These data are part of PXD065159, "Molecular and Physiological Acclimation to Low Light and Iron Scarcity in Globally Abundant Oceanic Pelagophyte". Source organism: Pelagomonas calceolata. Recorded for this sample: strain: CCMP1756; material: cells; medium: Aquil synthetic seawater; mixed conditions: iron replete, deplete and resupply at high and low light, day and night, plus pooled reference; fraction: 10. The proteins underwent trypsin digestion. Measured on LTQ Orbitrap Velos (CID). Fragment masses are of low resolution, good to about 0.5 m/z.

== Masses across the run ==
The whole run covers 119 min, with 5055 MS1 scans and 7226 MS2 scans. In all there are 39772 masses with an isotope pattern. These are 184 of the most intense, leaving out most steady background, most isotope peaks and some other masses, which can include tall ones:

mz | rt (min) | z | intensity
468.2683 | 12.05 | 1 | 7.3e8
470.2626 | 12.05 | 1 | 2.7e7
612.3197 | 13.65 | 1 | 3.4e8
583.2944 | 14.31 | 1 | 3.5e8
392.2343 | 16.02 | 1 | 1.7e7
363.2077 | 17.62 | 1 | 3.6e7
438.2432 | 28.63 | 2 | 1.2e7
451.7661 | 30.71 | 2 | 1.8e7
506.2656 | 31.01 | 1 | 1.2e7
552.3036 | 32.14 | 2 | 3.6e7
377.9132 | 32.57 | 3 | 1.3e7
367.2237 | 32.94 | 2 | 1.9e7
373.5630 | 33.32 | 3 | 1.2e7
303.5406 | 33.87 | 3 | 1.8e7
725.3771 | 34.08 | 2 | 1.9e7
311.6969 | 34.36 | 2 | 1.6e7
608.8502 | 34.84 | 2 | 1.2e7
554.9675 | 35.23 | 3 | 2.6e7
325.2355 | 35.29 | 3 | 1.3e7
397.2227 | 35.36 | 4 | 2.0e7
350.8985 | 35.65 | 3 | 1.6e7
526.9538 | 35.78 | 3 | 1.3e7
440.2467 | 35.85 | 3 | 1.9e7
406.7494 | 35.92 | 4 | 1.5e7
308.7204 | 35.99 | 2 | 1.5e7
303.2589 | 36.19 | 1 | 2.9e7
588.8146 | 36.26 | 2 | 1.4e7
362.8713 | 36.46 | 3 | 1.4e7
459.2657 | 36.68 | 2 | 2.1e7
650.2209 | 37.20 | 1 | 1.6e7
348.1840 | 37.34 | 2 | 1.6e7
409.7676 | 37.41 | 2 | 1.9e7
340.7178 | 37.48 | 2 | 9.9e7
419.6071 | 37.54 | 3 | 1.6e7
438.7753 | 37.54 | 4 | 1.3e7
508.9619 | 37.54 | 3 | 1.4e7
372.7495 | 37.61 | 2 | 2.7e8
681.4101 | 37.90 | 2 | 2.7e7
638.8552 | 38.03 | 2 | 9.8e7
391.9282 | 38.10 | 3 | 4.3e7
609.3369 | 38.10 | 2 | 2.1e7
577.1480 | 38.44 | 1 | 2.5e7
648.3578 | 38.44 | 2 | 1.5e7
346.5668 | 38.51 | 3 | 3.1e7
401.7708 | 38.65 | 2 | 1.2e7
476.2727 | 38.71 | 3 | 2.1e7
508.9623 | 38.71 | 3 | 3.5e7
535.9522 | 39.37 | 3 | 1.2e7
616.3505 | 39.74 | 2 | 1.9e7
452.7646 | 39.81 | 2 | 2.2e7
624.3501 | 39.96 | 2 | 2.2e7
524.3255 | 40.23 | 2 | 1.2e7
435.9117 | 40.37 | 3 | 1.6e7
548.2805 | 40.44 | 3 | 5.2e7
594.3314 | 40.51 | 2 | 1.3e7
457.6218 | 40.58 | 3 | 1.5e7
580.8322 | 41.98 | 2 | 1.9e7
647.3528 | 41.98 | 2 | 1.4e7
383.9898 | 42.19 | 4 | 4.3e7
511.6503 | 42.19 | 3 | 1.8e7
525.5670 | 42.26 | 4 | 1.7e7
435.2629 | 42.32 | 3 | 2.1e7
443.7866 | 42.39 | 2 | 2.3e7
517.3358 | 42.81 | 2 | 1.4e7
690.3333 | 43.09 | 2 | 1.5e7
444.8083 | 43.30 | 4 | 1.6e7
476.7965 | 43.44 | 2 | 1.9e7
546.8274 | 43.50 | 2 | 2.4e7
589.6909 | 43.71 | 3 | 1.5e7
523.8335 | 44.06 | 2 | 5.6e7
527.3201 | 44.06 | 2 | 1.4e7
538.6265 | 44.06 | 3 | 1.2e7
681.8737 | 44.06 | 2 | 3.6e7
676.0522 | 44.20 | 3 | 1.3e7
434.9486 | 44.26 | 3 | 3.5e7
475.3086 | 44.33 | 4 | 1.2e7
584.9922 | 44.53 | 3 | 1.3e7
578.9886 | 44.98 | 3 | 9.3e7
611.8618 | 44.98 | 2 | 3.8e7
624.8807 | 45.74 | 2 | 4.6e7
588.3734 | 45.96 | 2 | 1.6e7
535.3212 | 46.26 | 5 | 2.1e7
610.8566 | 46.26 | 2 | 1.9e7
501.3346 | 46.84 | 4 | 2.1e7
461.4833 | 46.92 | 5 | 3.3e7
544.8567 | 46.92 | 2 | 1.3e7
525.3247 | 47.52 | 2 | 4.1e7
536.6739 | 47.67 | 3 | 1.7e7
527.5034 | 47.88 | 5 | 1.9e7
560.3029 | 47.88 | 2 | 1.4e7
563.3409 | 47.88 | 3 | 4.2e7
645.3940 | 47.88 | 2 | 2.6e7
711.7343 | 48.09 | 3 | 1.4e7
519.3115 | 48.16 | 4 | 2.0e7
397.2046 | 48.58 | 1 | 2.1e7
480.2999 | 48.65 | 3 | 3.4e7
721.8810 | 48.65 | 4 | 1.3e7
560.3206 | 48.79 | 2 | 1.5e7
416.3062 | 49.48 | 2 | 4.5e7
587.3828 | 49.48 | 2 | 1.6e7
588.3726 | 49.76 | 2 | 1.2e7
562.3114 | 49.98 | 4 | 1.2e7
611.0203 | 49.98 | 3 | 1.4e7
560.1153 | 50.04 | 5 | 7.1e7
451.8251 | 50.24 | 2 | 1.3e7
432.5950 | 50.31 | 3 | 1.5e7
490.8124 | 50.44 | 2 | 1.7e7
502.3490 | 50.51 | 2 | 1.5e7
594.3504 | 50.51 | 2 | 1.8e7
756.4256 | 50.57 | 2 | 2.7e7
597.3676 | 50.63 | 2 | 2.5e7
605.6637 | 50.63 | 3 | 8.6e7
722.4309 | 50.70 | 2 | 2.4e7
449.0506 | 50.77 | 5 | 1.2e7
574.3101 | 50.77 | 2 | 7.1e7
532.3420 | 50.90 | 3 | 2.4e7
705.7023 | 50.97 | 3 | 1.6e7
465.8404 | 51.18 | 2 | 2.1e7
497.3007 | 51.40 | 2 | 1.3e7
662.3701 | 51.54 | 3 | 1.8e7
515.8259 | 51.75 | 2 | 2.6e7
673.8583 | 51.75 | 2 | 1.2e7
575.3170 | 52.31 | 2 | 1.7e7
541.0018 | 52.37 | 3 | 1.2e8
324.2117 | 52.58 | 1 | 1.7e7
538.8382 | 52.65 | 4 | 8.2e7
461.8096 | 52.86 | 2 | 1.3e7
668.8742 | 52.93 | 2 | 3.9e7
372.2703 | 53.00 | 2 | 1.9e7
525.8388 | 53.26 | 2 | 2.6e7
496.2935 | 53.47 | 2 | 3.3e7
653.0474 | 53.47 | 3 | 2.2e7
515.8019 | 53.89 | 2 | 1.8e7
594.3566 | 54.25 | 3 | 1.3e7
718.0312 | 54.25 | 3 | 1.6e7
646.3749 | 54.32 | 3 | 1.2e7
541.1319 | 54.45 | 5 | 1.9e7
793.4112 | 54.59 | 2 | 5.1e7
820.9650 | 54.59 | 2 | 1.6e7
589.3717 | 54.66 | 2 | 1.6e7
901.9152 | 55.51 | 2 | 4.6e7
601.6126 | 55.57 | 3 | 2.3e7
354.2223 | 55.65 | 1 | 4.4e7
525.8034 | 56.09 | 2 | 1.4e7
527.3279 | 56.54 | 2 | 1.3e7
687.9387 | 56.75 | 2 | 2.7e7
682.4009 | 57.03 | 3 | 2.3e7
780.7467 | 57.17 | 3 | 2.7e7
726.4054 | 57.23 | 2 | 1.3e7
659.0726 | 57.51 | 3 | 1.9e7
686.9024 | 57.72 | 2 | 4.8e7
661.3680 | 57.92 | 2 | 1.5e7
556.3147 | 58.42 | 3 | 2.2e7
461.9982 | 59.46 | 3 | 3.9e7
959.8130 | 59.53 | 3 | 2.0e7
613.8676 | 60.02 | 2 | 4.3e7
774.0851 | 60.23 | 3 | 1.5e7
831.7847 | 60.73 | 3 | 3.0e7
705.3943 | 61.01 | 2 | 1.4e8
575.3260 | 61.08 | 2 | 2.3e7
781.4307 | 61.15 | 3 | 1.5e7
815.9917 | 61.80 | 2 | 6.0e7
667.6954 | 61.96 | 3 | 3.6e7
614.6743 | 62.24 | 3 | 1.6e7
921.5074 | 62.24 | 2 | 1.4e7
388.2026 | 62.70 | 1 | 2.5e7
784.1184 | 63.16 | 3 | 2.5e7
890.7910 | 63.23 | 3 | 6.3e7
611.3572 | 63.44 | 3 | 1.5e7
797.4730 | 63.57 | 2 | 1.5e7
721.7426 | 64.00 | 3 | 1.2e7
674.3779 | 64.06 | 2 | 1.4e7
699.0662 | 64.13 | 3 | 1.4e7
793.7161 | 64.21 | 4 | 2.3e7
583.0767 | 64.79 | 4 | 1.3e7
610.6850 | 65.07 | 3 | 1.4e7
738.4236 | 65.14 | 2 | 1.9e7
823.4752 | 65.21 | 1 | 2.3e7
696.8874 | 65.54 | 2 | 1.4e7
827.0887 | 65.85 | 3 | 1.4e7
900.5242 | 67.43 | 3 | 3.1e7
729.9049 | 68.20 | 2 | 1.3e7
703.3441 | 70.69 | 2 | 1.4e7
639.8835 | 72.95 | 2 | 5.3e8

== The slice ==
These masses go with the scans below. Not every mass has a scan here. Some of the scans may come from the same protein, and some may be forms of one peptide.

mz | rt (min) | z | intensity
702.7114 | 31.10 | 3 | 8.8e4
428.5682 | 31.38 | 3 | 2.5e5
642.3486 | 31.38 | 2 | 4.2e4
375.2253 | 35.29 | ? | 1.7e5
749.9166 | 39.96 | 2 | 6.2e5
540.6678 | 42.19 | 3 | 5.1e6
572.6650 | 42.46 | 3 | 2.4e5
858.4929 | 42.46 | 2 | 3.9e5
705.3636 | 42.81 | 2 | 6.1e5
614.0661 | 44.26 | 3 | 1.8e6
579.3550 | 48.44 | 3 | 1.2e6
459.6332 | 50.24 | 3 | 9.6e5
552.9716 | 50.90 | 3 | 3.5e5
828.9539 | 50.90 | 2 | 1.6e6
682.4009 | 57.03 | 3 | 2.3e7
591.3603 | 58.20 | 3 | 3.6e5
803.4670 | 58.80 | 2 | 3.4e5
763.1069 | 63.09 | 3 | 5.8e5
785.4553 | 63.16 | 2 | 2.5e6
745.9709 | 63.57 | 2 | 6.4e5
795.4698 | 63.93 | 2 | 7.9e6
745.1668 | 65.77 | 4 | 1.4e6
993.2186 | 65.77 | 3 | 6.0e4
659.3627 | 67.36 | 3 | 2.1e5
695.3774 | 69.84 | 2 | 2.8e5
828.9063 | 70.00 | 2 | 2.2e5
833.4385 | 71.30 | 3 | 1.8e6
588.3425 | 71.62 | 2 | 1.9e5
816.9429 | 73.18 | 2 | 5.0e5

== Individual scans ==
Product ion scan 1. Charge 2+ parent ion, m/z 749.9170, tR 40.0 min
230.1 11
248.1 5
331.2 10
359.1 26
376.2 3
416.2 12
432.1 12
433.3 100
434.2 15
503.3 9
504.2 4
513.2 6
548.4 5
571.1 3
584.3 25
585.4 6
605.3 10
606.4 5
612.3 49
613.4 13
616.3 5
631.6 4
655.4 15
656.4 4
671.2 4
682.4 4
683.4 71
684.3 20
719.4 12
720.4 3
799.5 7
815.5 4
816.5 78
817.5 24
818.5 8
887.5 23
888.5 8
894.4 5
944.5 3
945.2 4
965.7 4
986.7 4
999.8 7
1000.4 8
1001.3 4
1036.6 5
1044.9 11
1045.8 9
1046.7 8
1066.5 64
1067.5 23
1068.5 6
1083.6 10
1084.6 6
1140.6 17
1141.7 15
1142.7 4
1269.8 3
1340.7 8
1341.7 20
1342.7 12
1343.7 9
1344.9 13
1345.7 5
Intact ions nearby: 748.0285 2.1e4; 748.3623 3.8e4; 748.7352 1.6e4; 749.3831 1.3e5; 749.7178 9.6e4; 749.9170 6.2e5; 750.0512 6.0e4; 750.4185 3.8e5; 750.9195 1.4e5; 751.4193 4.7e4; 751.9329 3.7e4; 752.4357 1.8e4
Shortlist:
1. [TMT6plex]-EGPVAPNGDGK[TMT6plex] [99%]
Identified fragments:
m/z 433.3: y2
m/z 816.5: y6
m/z 683.4: b5
m/z 1066.5: b9
m/z 612.3: b4
m/z 359.1: b1
m/z 584.3: a4
m/z 817.5: y6 13C
m/z 1067.5: b9 13C
m/z 887.5: y7
m/z 684.3: b5 13C
m/z 1140.6: y10
m/z 655.4: a5
m/z 434.2: y2 13C
m/z 1141.7: y10 13C
m/z 613.4: b4 13C
m/z 416.2: b2
m/z 719.4: y5
m/z 605.3: y4
m/z 1083.6: y9
m/z 331.2: a1
m/z 888.5: y7 13C
m/z 799.5: y6-NH3
m/z 513.2: b3
m/z 1084.6: y9 13C
m/z 548.4: y3
m/z 894.4: b7
m/z 606.4: y4 13C
m/z 720.4: y5 13C
m/z 376.2: y1

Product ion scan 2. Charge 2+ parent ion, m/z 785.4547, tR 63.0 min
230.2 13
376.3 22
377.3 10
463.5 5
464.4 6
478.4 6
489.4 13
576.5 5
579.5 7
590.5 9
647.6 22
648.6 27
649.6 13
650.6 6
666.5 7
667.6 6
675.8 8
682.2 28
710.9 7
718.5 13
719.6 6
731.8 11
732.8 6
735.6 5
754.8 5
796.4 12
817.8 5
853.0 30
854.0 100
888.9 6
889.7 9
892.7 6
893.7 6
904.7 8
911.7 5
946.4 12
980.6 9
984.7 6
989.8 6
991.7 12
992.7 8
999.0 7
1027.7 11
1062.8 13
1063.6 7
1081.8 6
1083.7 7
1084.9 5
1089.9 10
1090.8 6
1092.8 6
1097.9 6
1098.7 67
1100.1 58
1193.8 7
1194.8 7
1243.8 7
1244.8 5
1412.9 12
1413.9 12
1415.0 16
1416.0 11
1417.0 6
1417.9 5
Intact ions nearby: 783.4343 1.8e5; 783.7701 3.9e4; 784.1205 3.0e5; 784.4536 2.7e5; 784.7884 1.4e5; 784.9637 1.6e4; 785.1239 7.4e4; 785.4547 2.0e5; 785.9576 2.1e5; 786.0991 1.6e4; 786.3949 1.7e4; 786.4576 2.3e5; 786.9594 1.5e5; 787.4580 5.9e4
Shortlist:
1. [TMT6plex]-FTTSWQTLK[TMT6plex] [99%]
Identified fragments:
m/z 376.3: y1
m/z 489.4: y2
m/z 718.5: y4
m/z 991.7: y6
m/z 377.3: b1
m/z 590.5: y3
m/z 980.6: b6
m/z 992.7: y6 13C
m/z 904.7: y5
m/z 1193.8: y8
m/z 579.5: b3
m/z 666.5: b4
m/z 719.6: y4 13C
m/z 478.4: b2

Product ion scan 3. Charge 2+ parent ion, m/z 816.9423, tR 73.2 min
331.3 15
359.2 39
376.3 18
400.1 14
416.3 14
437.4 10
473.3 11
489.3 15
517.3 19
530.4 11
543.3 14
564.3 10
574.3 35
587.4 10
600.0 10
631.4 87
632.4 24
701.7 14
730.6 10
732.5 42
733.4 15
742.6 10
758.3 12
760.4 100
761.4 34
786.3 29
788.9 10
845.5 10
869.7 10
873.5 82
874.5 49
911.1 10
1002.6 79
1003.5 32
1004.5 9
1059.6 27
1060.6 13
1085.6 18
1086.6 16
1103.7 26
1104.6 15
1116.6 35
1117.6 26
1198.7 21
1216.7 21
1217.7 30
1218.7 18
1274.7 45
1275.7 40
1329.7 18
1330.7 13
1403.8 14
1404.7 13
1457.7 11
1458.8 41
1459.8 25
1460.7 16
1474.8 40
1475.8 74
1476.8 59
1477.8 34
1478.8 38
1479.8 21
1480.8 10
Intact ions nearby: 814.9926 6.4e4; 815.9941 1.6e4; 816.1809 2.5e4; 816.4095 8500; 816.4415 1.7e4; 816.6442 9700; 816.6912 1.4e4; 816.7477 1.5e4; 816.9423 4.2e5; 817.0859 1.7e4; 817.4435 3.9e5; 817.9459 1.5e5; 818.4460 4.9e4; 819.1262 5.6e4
Shortlist:
1. [TMT6plex]-EGTGWLETLLER [99%]
Identified fragments:
m/z 760.4: y6 or b5
m/z 631.4: y5
m/z 873.5: y7
m/z 1002.6: b7
m/z 874.5: y7 13C
m/z 1274.7: y11
m/z 1458.8: b11
m/z 1275.7: y11 13C
m/z 359.2: b1
m/z 574.3: b4
m/z 1116.6: y9
m/z 1003.5: b7 13C
m/z 1217.7: y10
m/z 1059.6: y8
m/z 1103.7: b8
m/z 1117.6: y9 13C
m/z 1459.8: b11 13C
m/z 632.4: y5 13C
m/z 1198.7: b9-H2O
m/z 1216.7: b9
m/z 517.3: b3
m/z 1329.7: b10
m/z 1085.6: b8-H2O
m/z 1218.7: y10 13C
m/z 1086.6: b8-H2O 13C
m/z 489.3: a3
m/z 331.3: a1
m/z 1104.6: b8 13C
m/z 416.3: b2
m/z 400.1: y3-NH3
m/z 1060.6: y8 13C
m/z 1330.7: b10 13C
m/z 530.4: y4
m/z 437.4: y7++
m/z 845.5: a6

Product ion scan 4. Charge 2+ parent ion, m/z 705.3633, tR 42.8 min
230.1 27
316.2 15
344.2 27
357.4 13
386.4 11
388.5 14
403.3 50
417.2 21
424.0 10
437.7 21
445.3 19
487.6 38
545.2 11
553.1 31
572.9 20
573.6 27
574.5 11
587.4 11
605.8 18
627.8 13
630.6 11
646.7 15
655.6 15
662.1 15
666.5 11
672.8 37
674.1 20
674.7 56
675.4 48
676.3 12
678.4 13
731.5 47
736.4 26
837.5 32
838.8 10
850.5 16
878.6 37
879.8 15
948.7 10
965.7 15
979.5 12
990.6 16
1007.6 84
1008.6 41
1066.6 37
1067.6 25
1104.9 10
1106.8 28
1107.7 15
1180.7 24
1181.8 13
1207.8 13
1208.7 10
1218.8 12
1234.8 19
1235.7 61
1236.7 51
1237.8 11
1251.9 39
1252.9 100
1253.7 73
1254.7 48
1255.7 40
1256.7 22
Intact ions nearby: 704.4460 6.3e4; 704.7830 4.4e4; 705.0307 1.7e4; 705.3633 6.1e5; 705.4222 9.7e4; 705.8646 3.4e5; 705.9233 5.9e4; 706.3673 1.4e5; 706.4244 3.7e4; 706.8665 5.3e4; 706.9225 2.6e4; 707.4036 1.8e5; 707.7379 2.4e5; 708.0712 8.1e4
Shortlist:
1. [TMT6plex]-NTQTGFEVER [99%]
Identified fragments:
m/z 1007.6: b7
m/z 1235.7: b9
m/z 1236.7: b9 13C
m/z 403.3: y3
m/z 731.5: b5
m/z 1008.6: b7 13C
m/z 878.6: b6
m/z 1066.6: y9
m/z 837.5: y7
m/z 1106.8: b8
m/z 344.2: b1
m/z 736.4: y6
m/z 1067.6: y9 13C
m/z 445.3: b2
m/z 990.6: b7-NH3
m/z 850.5: a6
m/z 1107.7: b8 13C

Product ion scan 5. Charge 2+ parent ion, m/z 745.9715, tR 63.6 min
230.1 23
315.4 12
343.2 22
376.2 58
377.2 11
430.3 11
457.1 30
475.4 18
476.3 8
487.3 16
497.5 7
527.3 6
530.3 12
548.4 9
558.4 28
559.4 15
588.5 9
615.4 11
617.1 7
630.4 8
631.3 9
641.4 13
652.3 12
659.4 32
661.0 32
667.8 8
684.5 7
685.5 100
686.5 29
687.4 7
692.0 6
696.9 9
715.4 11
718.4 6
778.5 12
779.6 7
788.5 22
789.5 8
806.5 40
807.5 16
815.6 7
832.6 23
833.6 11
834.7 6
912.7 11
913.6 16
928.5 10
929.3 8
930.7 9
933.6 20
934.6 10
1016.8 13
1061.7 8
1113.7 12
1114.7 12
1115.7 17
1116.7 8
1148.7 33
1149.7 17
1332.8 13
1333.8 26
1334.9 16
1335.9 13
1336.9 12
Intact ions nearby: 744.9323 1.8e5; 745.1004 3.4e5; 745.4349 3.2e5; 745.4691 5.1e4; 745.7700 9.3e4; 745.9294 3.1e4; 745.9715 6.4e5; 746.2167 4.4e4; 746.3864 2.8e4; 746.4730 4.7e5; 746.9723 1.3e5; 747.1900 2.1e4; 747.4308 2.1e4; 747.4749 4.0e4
Shortlist:
1. [TMT6plex]-ISGATFPLVK[TMT6plex] [99%]
Identified fragments:
m/z 685.5: y4
m/z 376.2: y1
m/z 806.5: b6
m/z 1148.7: y9
m/z 659.4: b5
m/z 686.5: y4 13C
m/z 558.4: b4
m/z 832.6: y5
m/z 343.2: b1
m/z 788.5: b6-H2O
m/z 933.6: y6
m/z 475.4: y2
m/z 1115.7: b9
m/z 1149.7: y9 13C
m/z 487.3: b3
m/z 807.5: b6 13C
m/z 641.4: b5-H2O
m/z 778.5: a6
m/z 530.3: a4
m/z 430.3: b2
m/z 833.6: y5 13C
m/z 377.2: y1 13C
m/z 934.6: y6 13C
m/z 588.5: y3
m/z 1116.7: b9 13C
m/z 789.5: b6-H2O 13C
m/z 1061.7: y8
m/z 476.3: y2 13C
m/z 815.6: y5-NH3

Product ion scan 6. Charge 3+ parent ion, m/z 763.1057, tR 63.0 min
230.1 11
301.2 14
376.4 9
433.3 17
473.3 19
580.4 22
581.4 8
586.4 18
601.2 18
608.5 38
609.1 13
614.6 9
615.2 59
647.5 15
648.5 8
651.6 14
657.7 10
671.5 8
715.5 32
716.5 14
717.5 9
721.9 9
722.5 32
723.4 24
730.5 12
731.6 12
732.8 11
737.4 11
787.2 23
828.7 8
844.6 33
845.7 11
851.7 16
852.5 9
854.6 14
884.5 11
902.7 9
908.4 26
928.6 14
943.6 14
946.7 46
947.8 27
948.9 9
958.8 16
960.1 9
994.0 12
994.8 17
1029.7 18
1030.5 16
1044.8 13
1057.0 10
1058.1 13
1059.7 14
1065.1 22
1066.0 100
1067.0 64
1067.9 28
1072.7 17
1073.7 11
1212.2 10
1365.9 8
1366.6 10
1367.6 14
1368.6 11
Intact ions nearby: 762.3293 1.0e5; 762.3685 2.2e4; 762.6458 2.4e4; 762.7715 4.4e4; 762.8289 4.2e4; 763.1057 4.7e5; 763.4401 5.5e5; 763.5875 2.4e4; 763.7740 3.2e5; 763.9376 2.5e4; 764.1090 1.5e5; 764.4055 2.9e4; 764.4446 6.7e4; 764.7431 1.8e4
Shortlist:
1. [TMT6plex]-AATLEEVERIPTPAFGK[TMT6plex] [99%]
Identified fragments:
m/z 615.2: b9++
m/z 946.7: y7
m/z 608.5: y9++
m/z 844.6: b6
m/z 722.5: y11++
m/z 715.5: b5
m/z 947.8: y7 13C
m/z 908.4: y14++
m/z 787.2: y12++
m/z 580.4: y3
m/z 473.3: b3
m/z 586.4: b4
m/z 1072.7: b8
m/z 433.3: y2
m/z 851.7: y13++
m/z 958.8: y15++
m/z 301.2: b1
m/z 716.5: b5 13C
m/z 943.6: b7
m/z 854.6: b14++
m/z 1059.7: y8
m/z 730.5: y5-H2O
m/z 994.0: y16++
m/z 845.7: b6 13C
m/z 1073.7: b8 13C
m/z 376.4: y1
m/z 581.4: y3 13C
m/z 671.5: b10++

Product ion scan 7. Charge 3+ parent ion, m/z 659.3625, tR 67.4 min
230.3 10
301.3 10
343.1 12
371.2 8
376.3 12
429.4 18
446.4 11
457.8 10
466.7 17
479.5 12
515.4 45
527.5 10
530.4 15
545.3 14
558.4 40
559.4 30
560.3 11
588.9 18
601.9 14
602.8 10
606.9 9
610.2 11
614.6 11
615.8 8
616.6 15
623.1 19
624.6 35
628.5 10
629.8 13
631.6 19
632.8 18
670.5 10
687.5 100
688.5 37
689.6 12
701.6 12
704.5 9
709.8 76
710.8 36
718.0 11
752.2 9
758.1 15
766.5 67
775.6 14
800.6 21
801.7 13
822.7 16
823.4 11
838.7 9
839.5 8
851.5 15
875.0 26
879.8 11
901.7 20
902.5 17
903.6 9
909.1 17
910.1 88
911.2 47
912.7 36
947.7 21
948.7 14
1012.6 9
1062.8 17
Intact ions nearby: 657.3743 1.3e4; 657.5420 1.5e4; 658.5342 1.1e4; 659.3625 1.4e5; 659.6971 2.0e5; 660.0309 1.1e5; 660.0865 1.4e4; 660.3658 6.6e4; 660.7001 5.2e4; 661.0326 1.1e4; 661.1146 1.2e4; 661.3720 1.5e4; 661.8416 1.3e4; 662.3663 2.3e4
Shortlist:
1. [TMT6plex]-AQEEARDFIQLLGTR [99%]
Identified fragments:
m/z 687.5: y6 or b4
m/z 709.8: b10++ or y12++
m/z 515.4: b7++
m/z 558.4: b3
m/z 559.4: y5
m/z 800.6: y7
m/z 947.7: y8
m/z 901.7: b14++
m/z 429.4: b2
m/z 588.9: b8++
m/z 1062.8: y9
m/z 822.7: b12++
m/z 530.4: a3
m/z 948.7: y8 13C
m/z 801.7: y7 13C
m/z 560.3: y5 13C
m/z 446.4: y4
m/z 610.2: y10++
m/z 670.5: b4-NH3 or y6-NH3
m/z 301.3: b1
m/z 838.7: y14++

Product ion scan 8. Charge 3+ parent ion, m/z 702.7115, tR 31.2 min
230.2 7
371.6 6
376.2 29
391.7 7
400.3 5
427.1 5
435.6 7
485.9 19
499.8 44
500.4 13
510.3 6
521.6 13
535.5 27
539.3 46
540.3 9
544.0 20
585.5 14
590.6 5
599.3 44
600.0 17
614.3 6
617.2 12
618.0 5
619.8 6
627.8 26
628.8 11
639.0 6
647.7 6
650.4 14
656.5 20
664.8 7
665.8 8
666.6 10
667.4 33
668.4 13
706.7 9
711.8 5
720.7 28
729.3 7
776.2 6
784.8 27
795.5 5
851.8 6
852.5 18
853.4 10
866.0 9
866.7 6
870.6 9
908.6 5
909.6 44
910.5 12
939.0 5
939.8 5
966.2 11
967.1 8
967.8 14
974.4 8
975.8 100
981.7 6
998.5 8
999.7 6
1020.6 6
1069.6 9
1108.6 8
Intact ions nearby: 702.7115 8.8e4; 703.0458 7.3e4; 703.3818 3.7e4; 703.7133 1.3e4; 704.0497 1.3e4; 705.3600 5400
Shortlist:
1. [TMT6plex]-NRGGQGAQAQGGQQYK[TMT6plex] [99%]
Identified fragments:
m/z 539.3: y2
m/z 599.3: b10++
m/z 909.6: y6
m/z 499.8: b8++
m/z 667.4: y3
m/z 376.2: y1
m/z 720.7: b13++
m/z 784.8: b14++
m/z 535.5: b9++
m/z 627.8: b11++
m/z 656.5: b12++
m/z 852.5: y5
m/z 650.4: y3-NH3
m/z 668.4: y3 13C
m/z 910.5: y6 13C
m/z 1069.6: b9
m/z 866.0: b15++
m/z 870.6: b7
m/z 1108.6: y8
m/z 998.5: b8
m/z 1020.6: y7-NH3
m/z 614.3: b4
m/z 999.7: b8 13C
m/z 400.3: b6++
m/z 795.5: y4

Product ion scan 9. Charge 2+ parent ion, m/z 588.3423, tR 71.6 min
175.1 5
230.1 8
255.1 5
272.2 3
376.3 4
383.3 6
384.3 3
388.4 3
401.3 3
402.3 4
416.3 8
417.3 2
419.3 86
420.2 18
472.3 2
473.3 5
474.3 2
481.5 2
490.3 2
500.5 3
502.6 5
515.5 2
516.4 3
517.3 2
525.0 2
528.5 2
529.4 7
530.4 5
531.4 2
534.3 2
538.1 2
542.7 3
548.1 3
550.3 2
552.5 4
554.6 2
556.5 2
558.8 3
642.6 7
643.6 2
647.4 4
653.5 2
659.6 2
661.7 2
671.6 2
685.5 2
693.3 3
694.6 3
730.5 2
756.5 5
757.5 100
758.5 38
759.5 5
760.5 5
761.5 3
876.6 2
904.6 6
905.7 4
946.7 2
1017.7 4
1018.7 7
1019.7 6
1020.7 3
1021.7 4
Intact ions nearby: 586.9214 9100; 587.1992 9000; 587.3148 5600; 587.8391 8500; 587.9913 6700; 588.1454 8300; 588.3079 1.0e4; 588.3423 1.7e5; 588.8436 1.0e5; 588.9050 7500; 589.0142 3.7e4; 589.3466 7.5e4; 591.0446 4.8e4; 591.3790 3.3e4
Shortlist:
1. [TMT6plex]-WILDFPR [99%]
Identified fragments:
m/z 757.5: b4
m/z 419.3: y3
m/z 758.5: b4 13C
m/z 420.2: y3 13C
m/z 416.3: b1
m/z 529.4: b2
m/z 642.6: b3
m/z 904.6: b5
m/z 760.5: y6
m/z 175.1: y1
m/z 255.1: y2-NH3
m/z 905.7: b5 13C
m/z 402.3: y3-NH3
m/z 647.4: y5
m/z 401.3: y3-H2O
m/z 516.4: y4-H2O
m/z 388.4: a1
m/z 272.2: y2
m/z 761.5: y6 13C
m/z 417.3: b1 13C
m/z 643.6: b3 13C

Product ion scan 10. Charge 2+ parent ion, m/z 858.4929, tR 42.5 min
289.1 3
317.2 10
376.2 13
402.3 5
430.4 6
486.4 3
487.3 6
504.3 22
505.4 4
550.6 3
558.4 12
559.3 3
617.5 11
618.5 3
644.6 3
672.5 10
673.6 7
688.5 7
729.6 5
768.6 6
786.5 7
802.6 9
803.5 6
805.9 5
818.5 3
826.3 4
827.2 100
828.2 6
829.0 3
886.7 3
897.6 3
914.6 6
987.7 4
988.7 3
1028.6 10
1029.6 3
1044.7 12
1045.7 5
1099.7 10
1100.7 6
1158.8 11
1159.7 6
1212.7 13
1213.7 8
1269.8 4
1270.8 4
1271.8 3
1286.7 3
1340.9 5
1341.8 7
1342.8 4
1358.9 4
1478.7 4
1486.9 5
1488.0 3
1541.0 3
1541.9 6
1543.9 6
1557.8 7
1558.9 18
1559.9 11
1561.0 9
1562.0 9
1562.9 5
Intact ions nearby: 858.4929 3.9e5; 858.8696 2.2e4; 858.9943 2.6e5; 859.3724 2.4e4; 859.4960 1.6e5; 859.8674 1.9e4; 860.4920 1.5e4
Shortlist:
1. [TMT6plex]-SIQNGGQNAIQK[TMT6plex] [99%]
Identified fragments:
m/z 504.3: y2
m/z 1212.7: b10
m/z 376.2: y1
m/z 558.4: b3
m/z 1044.7: y8
m/z 617.5: y3
m/z 1158.8: y9
m/z 1099.7: b9
m/z 317.2: b1
m/z 1028.6: b8
m/z 672.5: b4
m/z 802.6: y5
m/z 1213.7: b10 13C
m/z 786.5: b6
m/z 688.5: y4
m/z 1159.7: y9 13C
m/z 1100.7: b9 13C
m/z 803.5: y5 13C
m/z 487.3: y2-NH3
m/z 430.4: b2
m/z 914.6: b7
m/z 768.6: b6-H2O
m/z 1045.7: y8 13C
m/z 729.6: b5
m/z 1340.9: b11
m/z 402.3: a2
m/z 987.7: y7
m/z 505.4: y2 13C
m/z 1269.8: y10-NH3
m/z 1270.8: y10-NH3 13C
m/z 1029.6: b8 13C
m/z 1286.7: y10
m/z 988.7: y7 13C
m/z 486.4: y2-H2O
m/z 559.3: b3 13C
m/z 618.5: y3 13C
m/z 897.6: b7-NH3

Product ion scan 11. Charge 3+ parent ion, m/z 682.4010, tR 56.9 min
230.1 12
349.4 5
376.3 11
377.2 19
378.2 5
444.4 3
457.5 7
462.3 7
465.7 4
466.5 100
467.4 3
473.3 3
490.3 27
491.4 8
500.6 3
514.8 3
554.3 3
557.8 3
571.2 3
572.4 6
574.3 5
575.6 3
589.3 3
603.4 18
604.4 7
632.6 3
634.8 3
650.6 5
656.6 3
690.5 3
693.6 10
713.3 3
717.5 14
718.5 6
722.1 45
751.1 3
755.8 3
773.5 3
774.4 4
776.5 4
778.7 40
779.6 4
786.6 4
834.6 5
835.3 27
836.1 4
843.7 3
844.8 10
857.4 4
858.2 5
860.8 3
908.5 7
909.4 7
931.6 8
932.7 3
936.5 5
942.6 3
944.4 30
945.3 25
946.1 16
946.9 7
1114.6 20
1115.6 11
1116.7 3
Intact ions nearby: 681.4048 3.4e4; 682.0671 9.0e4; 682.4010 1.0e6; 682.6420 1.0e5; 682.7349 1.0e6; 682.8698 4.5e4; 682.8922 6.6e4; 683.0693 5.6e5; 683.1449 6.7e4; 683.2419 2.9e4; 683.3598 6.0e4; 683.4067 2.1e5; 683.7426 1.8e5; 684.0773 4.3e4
Shortlist:
1. [TMT6plex]-FIIGGPQGDAGLTGRK[TMT6plex] [99%]
Identified fragments:
m/z 466.5: y7++
m/z 722.1: y13++
m/z 778.7: y14++
m/z 835.3: y15++ or b15++
m/z 490.3: b2
m/z 1114.6: b9
m/z 377.2: b1
m/z 603.4: b3
m/z 717.5: b5
m/z 1115.6: b9 13C
m/z 376.3: y1
m/z 693.6: y12++
m/z 491.4: b2 13C
m/z 931.6: y7
m/z 604.4: b3 13C
m/z 572.4: y3-NH3
m/z 718.5: b5 13C
m/z 378.2: b1 13C
m/z 589.3: y3
m/z 932.7: y7 13C
m/z 690.5: y4
m/z 942.6: b7
m/z 557.8: b9++

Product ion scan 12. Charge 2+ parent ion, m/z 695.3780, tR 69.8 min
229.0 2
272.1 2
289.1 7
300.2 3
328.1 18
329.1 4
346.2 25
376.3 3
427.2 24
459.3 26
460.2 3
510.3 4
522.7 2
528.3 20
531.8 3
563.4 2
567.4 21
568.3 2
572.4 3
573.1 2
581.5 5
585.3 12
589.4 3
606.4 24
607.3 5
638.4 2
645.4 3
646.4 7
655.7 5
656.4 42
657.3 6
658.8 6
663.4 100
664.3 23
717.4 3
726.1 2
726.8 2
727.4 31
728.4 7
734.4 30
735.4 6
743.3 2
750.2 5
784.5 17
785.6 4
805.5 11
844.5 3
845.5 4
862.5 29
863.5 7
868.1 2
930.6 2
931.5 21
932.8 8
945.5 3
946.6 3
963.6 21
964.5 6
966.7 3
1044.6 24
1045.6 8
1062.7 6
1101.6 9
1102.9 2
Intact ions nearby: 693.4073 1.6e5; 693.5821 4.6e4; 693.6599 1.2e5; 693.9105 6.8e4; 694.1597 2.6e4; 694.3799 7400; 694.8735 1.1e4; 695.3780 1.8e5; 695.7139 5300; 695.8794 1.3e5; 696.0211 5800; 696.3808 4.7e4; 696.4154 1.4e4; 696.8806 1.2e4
Shortlist:
1. [Acetyl]-SVVVTGAAGFLGNR [99%]
Identified fragments:
m/z 663.4: y6
m/z 656.4: b7
m/z 727.4: b8
m/z 734.4: y7
m/z 862.5: y9
m/z 459.3: y4
m/z 346.2: y3
m/z 1044.6: b11
m/z 606.4: y5
m/z 427.2: b4
m/z 664.3: y6 13C
m/z 567.4: b6-H2O
m/z 963.6: y10
m/z 931.5: b10
m/z 528.3: b5
m/z 328.1: b3
m/z 784.5: b9
m/z 585.3: b6
m/z 805.5: y8
m/z 1101.6: b12
m/z 728.4: b8 13C
m/z 863.5: y9 13C
m/z 646.4: y6-NH3
m/z 289.1: y2
m/z 657.3: b7 13C
m/z 1062.7: y11
m/z 964.5: y10 13C
m/z 735.4: y7 13C
m/z 581.5: y12++
m/z 607.3: y5 13C
m/z 845.5: y9-NH3
m/z 785.6: b9 13C
m/z 510.3: b5-H2O
m/z 645.4: y6-H2O
m/z 300.2: a3
m/z 589.4: y5-NH3
m/z 945.5: y10-H2O
m/z 460.2: y4 13C
m/z 717.4: y7-NH3
m/z 844.5: y9-H2O
m/z 638.4: b7-H2O
m/z 568.3: b6-H2O 13C
m/z 229.0: b2

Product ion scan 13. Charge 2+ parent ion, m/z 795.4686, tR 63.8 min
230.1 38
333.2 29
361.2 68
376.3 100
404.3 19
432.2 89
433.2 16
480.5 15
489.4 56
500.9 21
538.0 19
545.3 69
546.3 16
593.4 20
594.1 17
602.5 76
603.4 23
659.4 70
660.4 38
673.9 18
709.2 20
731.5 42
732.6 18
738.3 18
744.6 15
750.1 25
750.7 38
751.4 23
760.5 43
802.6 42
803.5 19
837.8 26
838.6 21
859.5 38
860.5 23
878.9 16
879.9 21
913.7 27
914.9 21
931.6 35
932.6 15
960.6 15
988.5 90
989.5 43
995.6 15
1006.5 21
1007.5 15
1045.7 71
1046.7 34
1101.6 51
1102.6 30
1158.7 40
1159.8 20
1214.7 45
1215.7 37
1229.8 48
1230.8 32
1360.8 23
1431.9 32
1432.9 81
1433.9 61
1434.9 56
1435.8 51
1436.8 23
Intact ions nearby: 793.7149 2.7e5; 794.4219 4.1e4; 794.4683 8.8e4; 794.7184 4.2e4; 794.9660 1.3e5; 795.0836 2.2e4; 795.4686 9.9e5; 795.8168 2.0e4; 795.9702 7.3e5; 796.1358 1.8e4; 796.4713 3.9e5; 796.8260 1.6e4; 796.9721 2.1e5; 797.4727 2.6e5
Shortlist:
1. [TMT6plex]-MALNEAELLK[TMT6plex] [99%]
Identified fragments:
m/z 376.3: y1
m/z 988.5: b7
m/z 432.2: b2
m/z 602.5: y3
m/z 1045.7: y7
m/z 659.4: b4
m/z 545.3: b3
m/z 361.2: b1
m/z 489.4: y2
m/z 1101.6: b8
m/z 1229.8: y9
m/z 1214.7: b9
m/z 989.5: b7 13C
m/z 731.5: y4
m/z 802.6: y5
m/z 1158.7: y8
m/z 660.4: b4 13C
m/z 859.5: b6
m/z 1215.7: b9 13C
m/z 931.6: y6
m/z 1046.7: y7 13C
m/z 1230.8: y9 13C
m/z 1102.6: b8 13C
m/z 333.2: a1
m/z 913.7: y6-H2O
m/z 603.4: y3 13C
m/z 860.5: b6 13C
m/z 1159.8: y8 13C
m/z 803.5: y5 13C
m/z 404.3: a2
m/z 732.6: y4 13C
m/z 433.2: b2 13C
m/z 546.3: b3 13C
m/z 932.6: y6 13C

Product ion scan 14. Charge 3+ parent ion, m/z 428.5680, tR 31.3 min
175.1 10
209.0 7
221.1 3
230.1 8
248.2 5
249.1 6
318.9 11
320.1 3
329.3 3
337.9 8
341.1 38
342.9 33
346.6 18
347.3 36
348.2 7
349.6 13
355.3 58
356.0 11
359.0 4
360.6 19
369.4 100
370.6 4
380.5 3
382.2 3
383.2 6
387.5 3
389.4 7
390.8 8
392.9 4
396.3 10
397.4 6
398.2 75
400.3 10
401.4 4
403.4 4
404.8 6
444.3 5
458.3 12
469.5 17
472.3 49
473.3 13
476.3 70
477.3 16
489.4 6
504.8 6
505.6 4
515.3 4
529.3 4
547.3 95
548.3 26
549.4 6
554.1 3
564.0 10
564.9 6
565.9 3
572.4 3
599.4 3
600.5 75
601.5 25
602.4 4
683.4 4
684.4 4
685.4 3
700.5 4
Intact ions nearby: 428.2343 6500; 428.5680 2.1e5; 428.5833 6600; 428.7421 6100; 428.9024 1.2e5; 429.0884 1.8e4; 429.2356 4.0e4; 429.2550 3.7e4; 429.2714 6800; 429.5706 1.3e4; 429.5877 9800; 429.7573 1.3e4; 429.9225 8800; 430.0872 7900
Shortlist:
1. [TMT6plex]-LEQHAEATR [99%]
Identified fragments:
m/z 369.4: b4++
m/z 547.3: y5
m/z 600.5: b3
m/z 476.3: y4
m/z 472.3: b2
m/z 347.3: y3
m/z 342.9: y6++
m/z 548.3: y5 13C
m/z 601.5: b3 13C
m/z 469.5: b6++
m/z 477.3: y4 13C
m/z 473.3: b2 13C
m/z 458.3: y4-H2O
m/z 175.1: y1
m/z 404.8: b5++
m/z 504.8: b7++
m/z 444.3: a2
m/z 684.4: y6
m/z 572.4: a3

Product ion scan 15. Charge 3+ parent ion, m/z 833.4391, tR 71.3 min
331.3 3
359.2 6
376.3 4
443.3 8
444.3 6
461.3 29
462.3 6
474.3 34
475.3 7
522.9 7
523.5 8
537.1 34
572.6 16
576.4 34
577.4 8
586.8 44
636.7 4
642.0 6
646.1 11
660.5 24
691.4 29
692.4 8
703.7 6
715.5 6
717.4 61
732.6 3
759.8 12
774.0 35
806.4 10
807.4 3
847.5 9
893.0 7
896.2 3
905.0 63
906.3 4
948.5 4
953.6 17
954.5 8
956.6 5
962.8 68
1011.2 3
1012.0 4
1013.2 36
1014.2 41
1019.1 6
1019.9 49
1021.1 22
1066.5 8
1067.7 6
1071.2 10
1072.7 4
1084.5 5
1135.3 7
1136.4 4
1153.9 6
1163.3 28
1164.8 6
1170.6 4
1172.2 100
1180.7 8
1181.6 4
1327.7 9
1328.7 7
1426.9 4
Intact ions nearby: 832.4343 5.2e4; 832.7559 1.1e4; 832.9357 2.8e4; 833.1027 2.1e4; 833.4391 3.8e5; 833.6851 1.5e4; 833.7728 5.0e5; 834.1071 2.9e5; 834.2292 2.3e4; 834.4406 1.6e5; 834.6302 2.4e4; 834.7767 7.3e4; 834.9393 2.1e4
Shortlist:
1. [TMT6plex]-EDIQK[TMT6plex]VFNLFDDDQTGR [95%]
Identified fragments:
m/z 717.4: b8++
m/z 1019.9: b13++
m/z 586.8: b6++
m/z 1013.2: y15++
m/z 537.1: b5++
m/z 474.3: b2
m/z 576.4: y5
m/z 461.3: y4
m/z 691.4: y6
m/z 806.4: y7
m/z 1327.7: y11
m/z 847.5: b10++
m/z 692.4: y6 13C
m/z 443.3: y4-H2O
m/z 577.4: y5 13C
m/z 1180.7: y10
m/z 1066.5: y9
m/z 1328.7: y11 13C
m/z 475.3: b2 13C
m/z 715.5: b4
m/z 359.2: b1
m/z 462.3: y4 13C
m/z 1067.7: y9 13C
m/z 956.6: y14++
m/z 1181.6: y10 13C
m/z 1072.7: b5
m/z 1426.9: y12
m/z 807.4: y7 13C
m/z 331.3: a1

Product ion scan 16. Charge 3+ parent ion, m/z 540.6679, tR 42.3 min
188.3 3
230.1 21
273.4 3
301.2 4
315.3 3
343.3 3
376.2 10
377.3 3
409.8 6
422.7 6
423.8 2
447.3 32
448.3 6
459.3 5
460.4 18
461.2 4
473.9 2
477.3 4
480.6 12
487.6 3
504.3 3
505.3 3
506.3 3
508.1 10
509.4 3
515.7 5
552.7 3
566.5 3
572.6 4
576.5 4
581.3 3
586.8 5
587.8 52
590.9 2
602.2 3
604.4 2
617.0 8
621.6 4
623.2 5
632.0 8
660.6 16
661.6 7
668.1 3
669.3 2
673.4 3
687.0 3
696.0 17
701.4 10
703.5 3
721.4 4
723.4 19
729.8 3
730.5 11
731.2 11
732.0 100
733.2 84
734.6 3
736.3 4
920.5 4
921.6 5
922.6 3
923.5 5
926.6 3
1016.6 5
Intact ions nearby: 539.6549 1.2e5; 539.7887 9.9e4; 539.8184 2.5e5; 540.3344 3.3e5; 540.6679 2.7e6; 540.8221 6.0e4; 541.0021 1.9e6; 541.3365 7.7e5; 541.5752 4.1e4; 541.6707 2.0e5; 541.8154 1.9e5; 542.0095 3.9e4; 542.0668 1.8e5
Shortlist:
1. [TMT6plex]-ASALEK[TMT6plex]DAK[TMT6plex] [99%]
Identified fragments:
m/z 587.8: b7++
m/z 447.3: y2
m/z 230.1: b3++
m/z 460.4: y4++
m/z 660.6: y8++
m/z 376.2: y1
m/z 701.4: b5
m/z 617.0: y7++
m/z 448.3: y2 13C
m/z 459.3: b3
m/z 301.2: b1
m/z 377.3: y1 13C

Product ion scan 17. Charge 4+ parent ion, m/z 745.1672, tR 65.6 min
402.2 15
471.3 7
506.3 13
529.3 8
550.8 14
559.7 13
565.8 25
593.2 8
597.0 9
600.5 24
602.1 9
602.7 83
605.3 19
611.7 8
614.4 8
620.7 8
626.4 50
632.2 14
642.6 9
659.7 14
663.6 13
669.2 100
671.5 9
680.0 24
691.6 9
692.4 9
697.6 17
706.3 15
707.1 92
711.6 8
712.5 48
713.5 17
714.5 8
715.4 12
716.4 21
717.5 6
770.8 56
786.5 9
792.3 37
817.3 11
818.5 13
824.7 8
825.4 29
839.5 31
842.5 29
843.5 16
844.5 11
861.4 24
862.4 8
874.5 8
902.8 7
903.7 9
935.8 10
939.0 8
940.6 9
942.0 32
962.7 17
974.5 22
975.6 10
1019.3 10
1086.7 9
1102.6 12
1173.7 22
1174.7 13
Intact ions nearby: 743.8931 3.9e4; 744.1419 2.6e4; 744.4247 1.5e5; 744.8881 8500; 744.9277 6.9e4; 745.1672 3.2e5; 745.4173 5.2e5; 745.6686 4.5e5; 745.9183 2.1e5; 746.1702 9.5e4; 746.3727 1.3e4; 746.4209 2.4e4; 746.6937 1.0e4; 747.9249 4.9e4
Shortlist:
1. [TMT6plex]-VAEALEVLK[TMT6plex]QHQAQLQQVSRED [99%]
Identified fragments:
m/z 669.2: b14+++
m/z 602.7: b12+++
m/z 770.8: b10++
m/z 626.4: b13+++
m/z 842.5: b6
m/z 600.5: b4
m/z 861.4: y7
m/z 974.5: y8
m/z 1173.7: y10
m/z 605.3: y5
m/z 962.7: y14++
m/z 843.5: b6 13C
m/z 402.2: y3-NH3
m/z 1174.7: y10 13C
m/z 506.3: y4
m/z 715.4: y6-H2O
m/z 1102.6: y9
m/z 1019.3: y15++
m/z 975.6: y8 13C
m/z 862.4: y7 13C
m/z 529.3: b3
m/z 471.3: b7++

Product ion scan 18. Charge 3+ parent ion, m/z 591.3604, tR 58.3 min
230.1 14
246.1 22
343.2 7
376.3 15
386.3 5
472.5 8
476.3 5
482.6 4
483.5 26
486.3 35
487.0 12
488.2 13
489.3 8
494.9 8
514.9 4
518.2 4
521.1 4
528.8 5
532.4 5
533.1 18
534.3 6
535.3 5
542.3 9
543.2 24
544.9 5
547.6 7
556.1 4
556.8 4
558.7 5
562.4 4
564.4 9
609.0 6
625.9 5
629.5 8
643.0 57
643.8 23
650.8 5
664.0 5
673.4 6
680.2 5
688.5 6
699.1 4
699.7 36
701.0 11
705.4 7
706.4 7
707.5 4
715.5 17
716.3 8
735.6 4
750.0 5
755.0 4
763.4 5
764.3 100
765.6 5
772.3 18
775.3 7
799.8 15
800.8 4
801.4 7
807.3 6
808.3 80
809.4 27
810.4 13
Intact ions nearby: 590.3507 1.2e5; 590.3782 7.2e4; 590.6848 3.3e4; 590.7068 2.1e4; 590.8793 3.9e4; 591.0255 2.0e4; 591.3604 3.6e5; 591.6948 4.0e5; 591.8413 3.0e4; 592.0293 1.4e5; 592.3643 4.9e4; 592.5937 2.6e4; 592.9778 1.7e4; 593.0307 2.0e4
Shortlist:
1. [TMT6plex]-IAK[TMT6plex]AEIAELEAR [95%]
Identified fragments:
m/z 764.3: b10++
m/z 643.0: b8++
m/z 699.7: b9++
m/z 486.3: b5++
m/z 543.2: b6++
m/z 246.1: y2
m/z 715.5: y11++
m/z 799.8: b11++
m/z 488.2: y4
m/z 343.2: b1
m/z 801.4: y7
m/z 688.5: y6

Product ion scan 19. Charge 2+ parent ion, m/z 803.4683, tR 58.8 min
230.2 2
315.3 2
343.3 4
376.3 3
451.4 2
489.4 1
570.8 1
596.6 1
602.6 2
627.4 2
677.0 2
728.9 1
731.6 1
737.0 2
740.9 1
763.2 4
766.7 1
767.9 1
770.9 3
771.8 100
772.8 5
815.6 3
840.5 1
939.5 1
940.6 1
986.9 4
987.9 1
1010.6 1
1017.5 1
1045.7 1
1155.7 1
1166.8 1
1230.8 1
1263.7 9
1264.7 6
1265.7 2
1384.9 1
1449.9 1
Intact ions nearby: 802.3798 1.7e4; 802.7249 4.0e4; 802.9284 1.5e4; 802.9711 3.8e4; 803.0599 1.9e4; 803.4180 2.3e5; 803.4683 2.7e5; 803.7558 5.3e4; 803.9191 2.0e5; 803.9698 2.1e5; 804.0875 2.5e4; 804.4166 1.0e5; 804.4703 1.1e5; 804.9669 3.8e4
Relative to scan 13, this peptide measures about 16.00 Da heavier. Shared peaks include that scan's y1, y2 and y4.
Shortlist:
1. [TMT6plex]-M[Oxidation]ALNEAELLK[TMT6plex] [90%]
Identified fragments:
m/z 376.3: y1
m/z 489.4: y2
m/z 731.6: y4

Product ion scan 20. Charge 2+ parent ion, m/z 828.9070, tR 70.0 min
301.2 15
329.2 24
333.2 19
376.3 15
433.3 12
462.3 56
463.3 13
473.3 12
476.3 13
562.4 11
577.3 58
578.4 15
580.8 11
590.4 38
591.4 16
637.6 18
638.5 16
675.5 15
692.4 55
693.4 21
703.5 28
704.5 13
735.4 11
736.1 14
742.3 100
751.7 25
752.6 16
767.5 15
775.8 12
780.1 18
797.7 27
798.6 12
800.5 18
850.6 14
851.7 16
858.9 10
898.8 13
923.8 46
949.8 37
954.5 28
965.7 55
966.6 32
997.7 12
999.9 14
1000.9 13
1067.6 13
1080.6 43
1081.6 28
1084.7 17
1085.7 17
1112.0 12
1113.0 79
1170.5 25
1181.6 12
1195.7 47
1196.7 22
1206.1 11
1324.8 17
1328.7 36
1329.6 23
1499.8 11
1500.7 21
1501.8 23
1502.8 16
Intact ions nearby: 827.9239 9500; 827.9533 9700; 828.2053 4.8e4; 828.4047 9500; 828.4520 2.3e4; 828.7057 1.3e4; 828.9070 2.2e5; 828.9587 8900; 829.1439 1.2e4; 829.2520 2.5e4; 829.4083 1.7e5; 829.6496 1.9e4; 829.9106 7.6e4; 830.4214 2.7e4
Shortlist:
1. [TMT6plex]-VFNLFDDDQ[Deamidated]TGR [99%]
Identified fragments:
m/z 577.3: y5
m/z 462.3: y4
m/z 692.4: y6
m/z 965.7: b6
m/z 1195.7: b8
m/z 1080.6: b7
m/z 590.4: b3
m/z 1328.7: y11
m/z 966.6: b6 13C
m/z 954.5: y8
m/z 703.5: b4
m/z 1081.6: b7 13C
m/z 329.2: b1
m/z 1329.6: y11 13C
m/z 1196.7: b8 13C
m/z 693.4: y6 13C
m/z 333.2: y3
m/z 1324.8: b9
m/z 591.4: b3 13C
m/z 675.5: a4
m/z 578.4: y5 13C
m/z 850.6: b5
m/z 463.3: y4 13C
m/z 476.3: b2
m/z 1067.6: y9
m/z 704.5: b4 13C
m/z 1181.6: y10
m/z 562.4: a3

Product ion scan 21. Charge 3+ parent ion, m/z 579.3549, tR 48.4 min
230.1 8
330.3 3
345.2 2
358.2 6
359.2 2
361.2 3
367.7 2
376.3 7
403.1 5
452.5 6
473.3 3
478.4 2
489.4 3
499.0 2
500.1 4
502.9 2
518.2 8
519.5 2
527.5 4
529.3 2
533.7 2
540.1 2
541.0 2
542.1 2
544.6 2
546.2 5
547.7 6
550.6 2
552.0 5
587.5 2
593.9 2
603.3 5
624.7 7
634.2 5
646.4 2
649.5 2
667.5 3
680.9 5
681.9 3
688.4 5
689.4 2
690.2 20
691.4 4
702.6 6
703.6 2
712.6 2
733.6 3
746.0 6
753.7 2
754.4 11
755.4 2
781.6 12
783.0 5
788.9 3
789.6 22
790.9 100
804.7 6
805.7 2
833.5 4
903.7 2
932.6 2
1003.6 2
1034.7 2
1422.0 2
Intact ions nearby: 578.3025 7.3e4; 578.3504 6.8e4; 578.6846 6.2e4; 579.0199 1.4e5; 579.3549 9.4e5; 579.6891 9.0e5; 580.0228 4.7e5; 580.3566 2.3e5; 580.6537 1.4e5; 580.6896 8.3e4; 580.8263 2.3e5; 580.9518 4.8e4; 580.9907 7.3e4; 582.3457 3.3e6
Shortlist:
1. [TMT6plex]-QMNVMVAK[TMT6plex]K[TMT6plex] [99%]
Identified fragments:
m/z 690.2: y8++
m/z 518.2: y5++
m/z 624.7: y7++
m/z 376.3: y1
m/z 358.2: b1
m/z 804.7: y3
m/z 702.6: b4
m/z 452.5: y4++
m/z 603.3: b3
m/z 833.5: b5
m/z 330.3: a1
m/z 489.4: b2
m/z 733.6: y2
m/z 805.7: y3 13C
m/z 932.6: b6
m/z 703.6: b4 13C
m/z 903.7: y4
m/z 1003.6: b7
m/z 1034.7: y5

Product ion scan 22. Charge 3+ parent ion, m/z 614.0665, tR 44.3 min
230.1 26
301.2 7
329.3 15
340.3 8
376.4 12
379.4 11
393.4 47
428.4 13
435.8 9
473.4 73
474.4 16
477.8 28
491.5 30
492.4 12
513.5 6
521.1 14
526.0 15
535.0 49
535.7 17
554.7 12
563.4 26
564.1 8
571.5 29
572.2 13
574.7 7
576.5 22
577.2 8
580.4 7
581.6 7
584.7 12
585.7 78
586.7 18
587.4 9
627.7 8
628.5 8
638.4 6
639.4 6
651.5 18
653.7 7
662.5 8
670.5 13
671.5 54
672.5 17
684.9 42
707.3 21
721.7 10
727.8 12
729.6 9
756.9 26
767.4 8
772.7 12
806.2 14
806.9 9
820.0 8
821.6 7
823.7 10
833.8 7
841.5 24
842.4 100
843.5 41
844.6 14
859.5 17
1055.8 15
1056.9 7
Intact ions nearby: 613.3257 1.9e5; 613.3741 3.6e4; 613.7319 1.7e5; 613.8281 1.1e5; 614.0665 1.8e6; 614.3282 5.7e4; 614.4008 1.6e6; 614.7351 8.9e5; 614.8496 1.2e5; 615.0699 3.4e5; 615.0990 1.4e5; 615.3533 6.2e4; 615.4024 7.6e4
Shortlist:
1. [TMT6plex]-VVK[TMT6plex]PVSTPTPK[TMT6plex] [99%]
Identified fragments:
m/z 585.7: b7++
m/z 473.4: y2
m/z 671.5: y4
m/z 535.0: b6++
m/z 393.4: b3++
m/z 491.5: b5++
m/z 756.9: y10++
m/z 576.5: b7-H2O++
m/z 707.3: y9++
m/z 859.5: y6
m/z 672.5: y4 13C
m/z 474.4: y2 13C
m/z 1055.8: y8
m/z 329.3: b1
m/z 526.0: b6-H2O++
m/z 428.4: b2
m/z 376.4: y1
m/z 772.7: y5
m/z 1056.9: y8 13C
m/z 574.7: y3
m/z 301.2: a1

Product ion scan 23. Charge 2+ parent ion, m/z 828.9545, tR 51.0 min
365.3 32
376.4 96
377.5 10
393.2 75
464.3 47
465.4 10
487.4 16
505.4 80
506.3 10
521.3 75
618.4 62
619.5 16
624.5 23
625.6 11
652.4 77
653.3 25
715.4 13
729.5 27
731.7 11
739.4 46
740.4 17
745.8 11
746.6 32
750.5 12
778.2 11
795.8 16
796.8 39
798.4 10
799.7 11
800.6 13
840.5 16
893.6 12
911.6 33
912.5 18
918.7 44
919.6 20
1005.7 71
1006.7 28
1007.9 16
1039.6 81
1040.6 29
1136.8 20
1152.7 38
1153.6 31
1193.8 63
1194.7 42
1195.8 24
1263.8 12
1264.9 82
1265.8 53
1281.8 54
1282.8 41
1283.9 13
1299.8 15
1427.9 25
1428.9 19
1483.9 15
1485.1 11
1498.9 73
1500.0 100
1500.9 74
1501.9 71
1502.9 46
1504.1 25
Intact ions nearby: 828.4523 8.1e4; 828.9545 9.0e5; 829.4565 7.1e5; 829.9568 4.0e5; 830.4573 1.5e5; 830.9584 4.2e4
Shortlist:
1. [TMT6plex]-YAGMSTAQIEK[TMT6plex] [99%]
Identified fragments:
m/z 376.4: y1
m/z 1264.9: y10
m/z 1039.6: b8
m/z 505.4: y2
m/z 652.4: b4
m/z 521.3: b3
m/z 393.2: b1
m/z 1005.7: y7
m/z 1193.8: y9
m/z 618.4: y3
m/z 1281.8: b10
m/z 1265.8: y10 13C
m/z 464.3: b2
m/z 739.4: b5
m/z 918.7: y6
m/z 1194.7: y9 13C
m/z 1282.8: b10 13C
m/z 1152.7: b9
m/z 911.6: b7
m/z 746.6: y4
m/z 365.3: a1
m/z 1153.6: b9 13C
m/z 1040.6: b8 13C
m/z 1006.7: y7 13C
m/z 729.5: y4-NH3
m/z 653.3: b4 13C
m/z 919.6: y6 13C
m/z 1136.8: y8
m/z 912.5: b7 13C
m/z 740.4: b5 13C
m/z 840.5: b6
m/z 619.5: y3 13C
m/z 487.4: y2-H2O
m/z 800.6: y5-NH3
m/z 1263.8: b10-H2O
m/z 506.3: y2 13C
m/z 377.5: y1 13C
m/z 465.4: b2 13C

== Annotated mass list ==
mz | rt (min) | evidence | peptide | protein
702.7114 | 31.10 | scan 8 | [TMT6plex]-NRGGQGAQAQGGQQYK[TMT6plex] | PABP (A0A8J2WZE2)
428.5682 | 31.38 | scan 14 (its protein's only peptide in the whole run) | [TMT6plex]-LEQHAEATR | Anoctamin transmembrane domain-containing protein (A0A7S4E2C5) (rests on one peptide)
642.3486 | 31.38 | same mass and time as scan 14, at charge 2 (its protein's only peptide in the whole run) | [TMT6plex]-LEQHAEATR | Anoctamin transmembrane domain-containing protein (A0A7S4E2C5) (rests on one peptide)
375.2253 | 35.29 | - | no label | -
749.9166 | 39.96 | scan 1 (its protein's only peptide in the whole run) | [TMT6plex]-EGPVAPNGDGK[TMT6plex] | Mechanosensitive ion channel MscS domain-containing protein (A0A7S4A1R5) (rests on one peptide)
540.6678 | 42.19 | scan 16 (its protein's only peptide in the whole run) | [TMT6plex]-ASALEK[TMT6plex]DAK[TMT6plex] | SAP domain-containing protein (A0A8J2S5B4) (rests on one peptide)
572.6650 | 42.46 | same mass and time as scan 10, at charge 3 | [TMT6plex]-SIQNGGQNAIQK[TMT6plex] | Uncharacterized protein (A0A8J2SLY5)
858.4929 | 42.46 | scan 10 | [TMT6plex]-SIQNGGQNAIQK[TMT6plex] | Uncharacterized protein (A0A8J2SLY5)
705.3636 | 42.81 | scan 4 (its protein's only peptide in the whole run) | [TMT6plex]-NTQTGFEVER | DNA polymerase delta subunit 2 (A0A7S3ZJC2) (rests on one peptide)
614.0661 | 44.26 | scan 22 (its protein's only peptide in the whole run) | [TMT6plex]-VVK[TMT6plex]PVSTPTPK[TMT6plex] | Uncharacterized protein (A0A8J2WHH5) (rests on one peptide)
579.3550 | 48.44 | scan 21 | [TMT6plex]-QMNVMVAK[TMT6plex]K[TMT6plex] | ATP synthase subunit d, mitochondrial (A0A7S3ZPJ3)
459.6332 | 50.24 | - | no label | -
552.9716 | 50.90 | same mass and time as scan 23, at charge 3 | [TMT6plex]-YAGMSTAQIEK[TMT6plex] | methionine adenosyltransferase (A0A8J2T0S0)
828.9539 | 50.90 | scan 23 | [TMT6plex]-YAGMSTAQIEK[TMT6plex] | methionine adenosyltransferase (A0A8J2T0S0)
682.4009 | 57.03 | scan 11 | [TMT6plex]-FIIGGPQGDAGLTGRK[TMT6plex] | methionine adenosyltransferase (A0A8J2T0S0)
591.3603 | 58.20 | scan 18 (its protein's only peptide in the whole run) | [TMT6plex]-IAK[TMT6plex]AEIAELEAR | Anaphase-promoting complex subunit 4 WD40 domain-containing protein (A0A8J2SIX8) (rests on one peptide)
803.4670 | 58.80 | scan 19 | [TMT6plex]-M[Oxidation]ALNEAELLK[TMT6plex] | ATP synthase subunit d, mitochondrial (A0A7S3ZPJ3)
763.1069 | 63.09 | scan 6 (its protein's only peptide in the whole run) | [TMT6plex]-AATLEEVERIPTPAFGK[TMT6plex] | Plastid lipid-associated protein/fibrillin conserved domain-containing protein (A0A8J2X3D5) (rests on one peptide)
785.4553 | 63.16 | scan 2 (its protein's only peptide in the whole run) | [TMT6plex]-FTTSWQTLK[TMT6plex] | RRM domain-containing protein (A0A8J2WQL4) (rests on one peptide)
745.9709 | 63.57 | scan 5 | [TMT6plex]-ISGATFPLVK[TMT6plex] | Uncharacterized protein (A0A8J2SLY5)
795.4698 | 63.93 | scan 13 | [TMT6plex]-MALNEAELLK[TMT6plex] | ATP synthase subunit d, mitochondrial (A0A7S3ZPJ3)
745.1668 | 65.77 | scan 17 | [TMT6plex]-VAEALEVLK[TMT6plex]QHQAQLQQVSRED | PABP (A0A8J2WZE2)
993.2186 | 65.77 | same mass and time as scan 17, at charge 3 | [TMT6plex]-VAEALEVLK[TMT6plex]QHQAQLQQVSRED | PABP (A0A8J2WZE2)
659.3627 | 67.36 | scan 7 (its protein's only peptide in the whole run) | [TMT6plex]-AQEEARDFIQLLGTR | Uncharacterized protein (A0A7S4E2K0) (rests on one peptide)
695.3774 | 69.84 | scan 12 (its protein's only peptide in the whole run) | [Acetyl]-SVVVTGAAGFLGNR | NAD-dependent epimerase/dehydratase domain-containing protein (A0A8J2SKL9) (rests on one peptide)
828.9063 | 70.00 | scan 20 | [TMT6plex]-VFNLFDDDQ[Deamidated]TGR | EF-hand domain-containing protein (A0A6S8W940)
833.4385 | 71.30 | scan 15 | [TMT6plex]-EDIQK[TMT6plex]VFNLFDDDQTGR | EF-hand domain-containing protein (A0A6S8W940)
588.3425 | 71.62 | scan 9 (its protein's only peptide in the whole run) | [TMT6plex]-WILDFPR | Ubiquitin-like domain-containing protein (A0A8J2SXW5) (rests on one peptide)
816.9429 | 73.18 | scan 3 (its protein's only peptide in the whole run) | [TMT6plex]-EGTGWLETLLER | NADH dehydrogenase [ubiquinone] flavoprotein 1, mitochondrial (A0A8J2WUY4) (rests on one peptide)

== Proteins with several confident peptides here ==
- Scans 5 and 10: 2 peptides of Uncharacterized protein (PECAL_2P26630, A0A8J2SLY5). These scans cover residues 71-80 and 162-173 of its 202 residues.
- Scans 8 and 17: 2 peptides of PABP (PECAL_4P09310, A0A8J2WZE2). These scans cover residues 581-596 and 731-752 of its 752 residues.
- Scans 11 and 23: 2 peptides of methionine adenosyltransferase (PECAL_5P18070, A0A8J2T0S0). These scans cover residues 1141-1156 and 1297-1307 of its 1322 residues.
- Scans 13, 19 and 21: 2 peptides of ATP synthase subunit d, mitochondrial (PCAL00307_LOCUS5158, A0A7S3ZPJ3). These scans cover residues 45-54 and 127-135 of its 170 residues.
- Scans 15 and 20: 2 peptides of EF-hand domain-containing protein (PCAL00307_LOCUS14961, A0A6S8W940). These scans cover residues 93-109 of its 161 residues.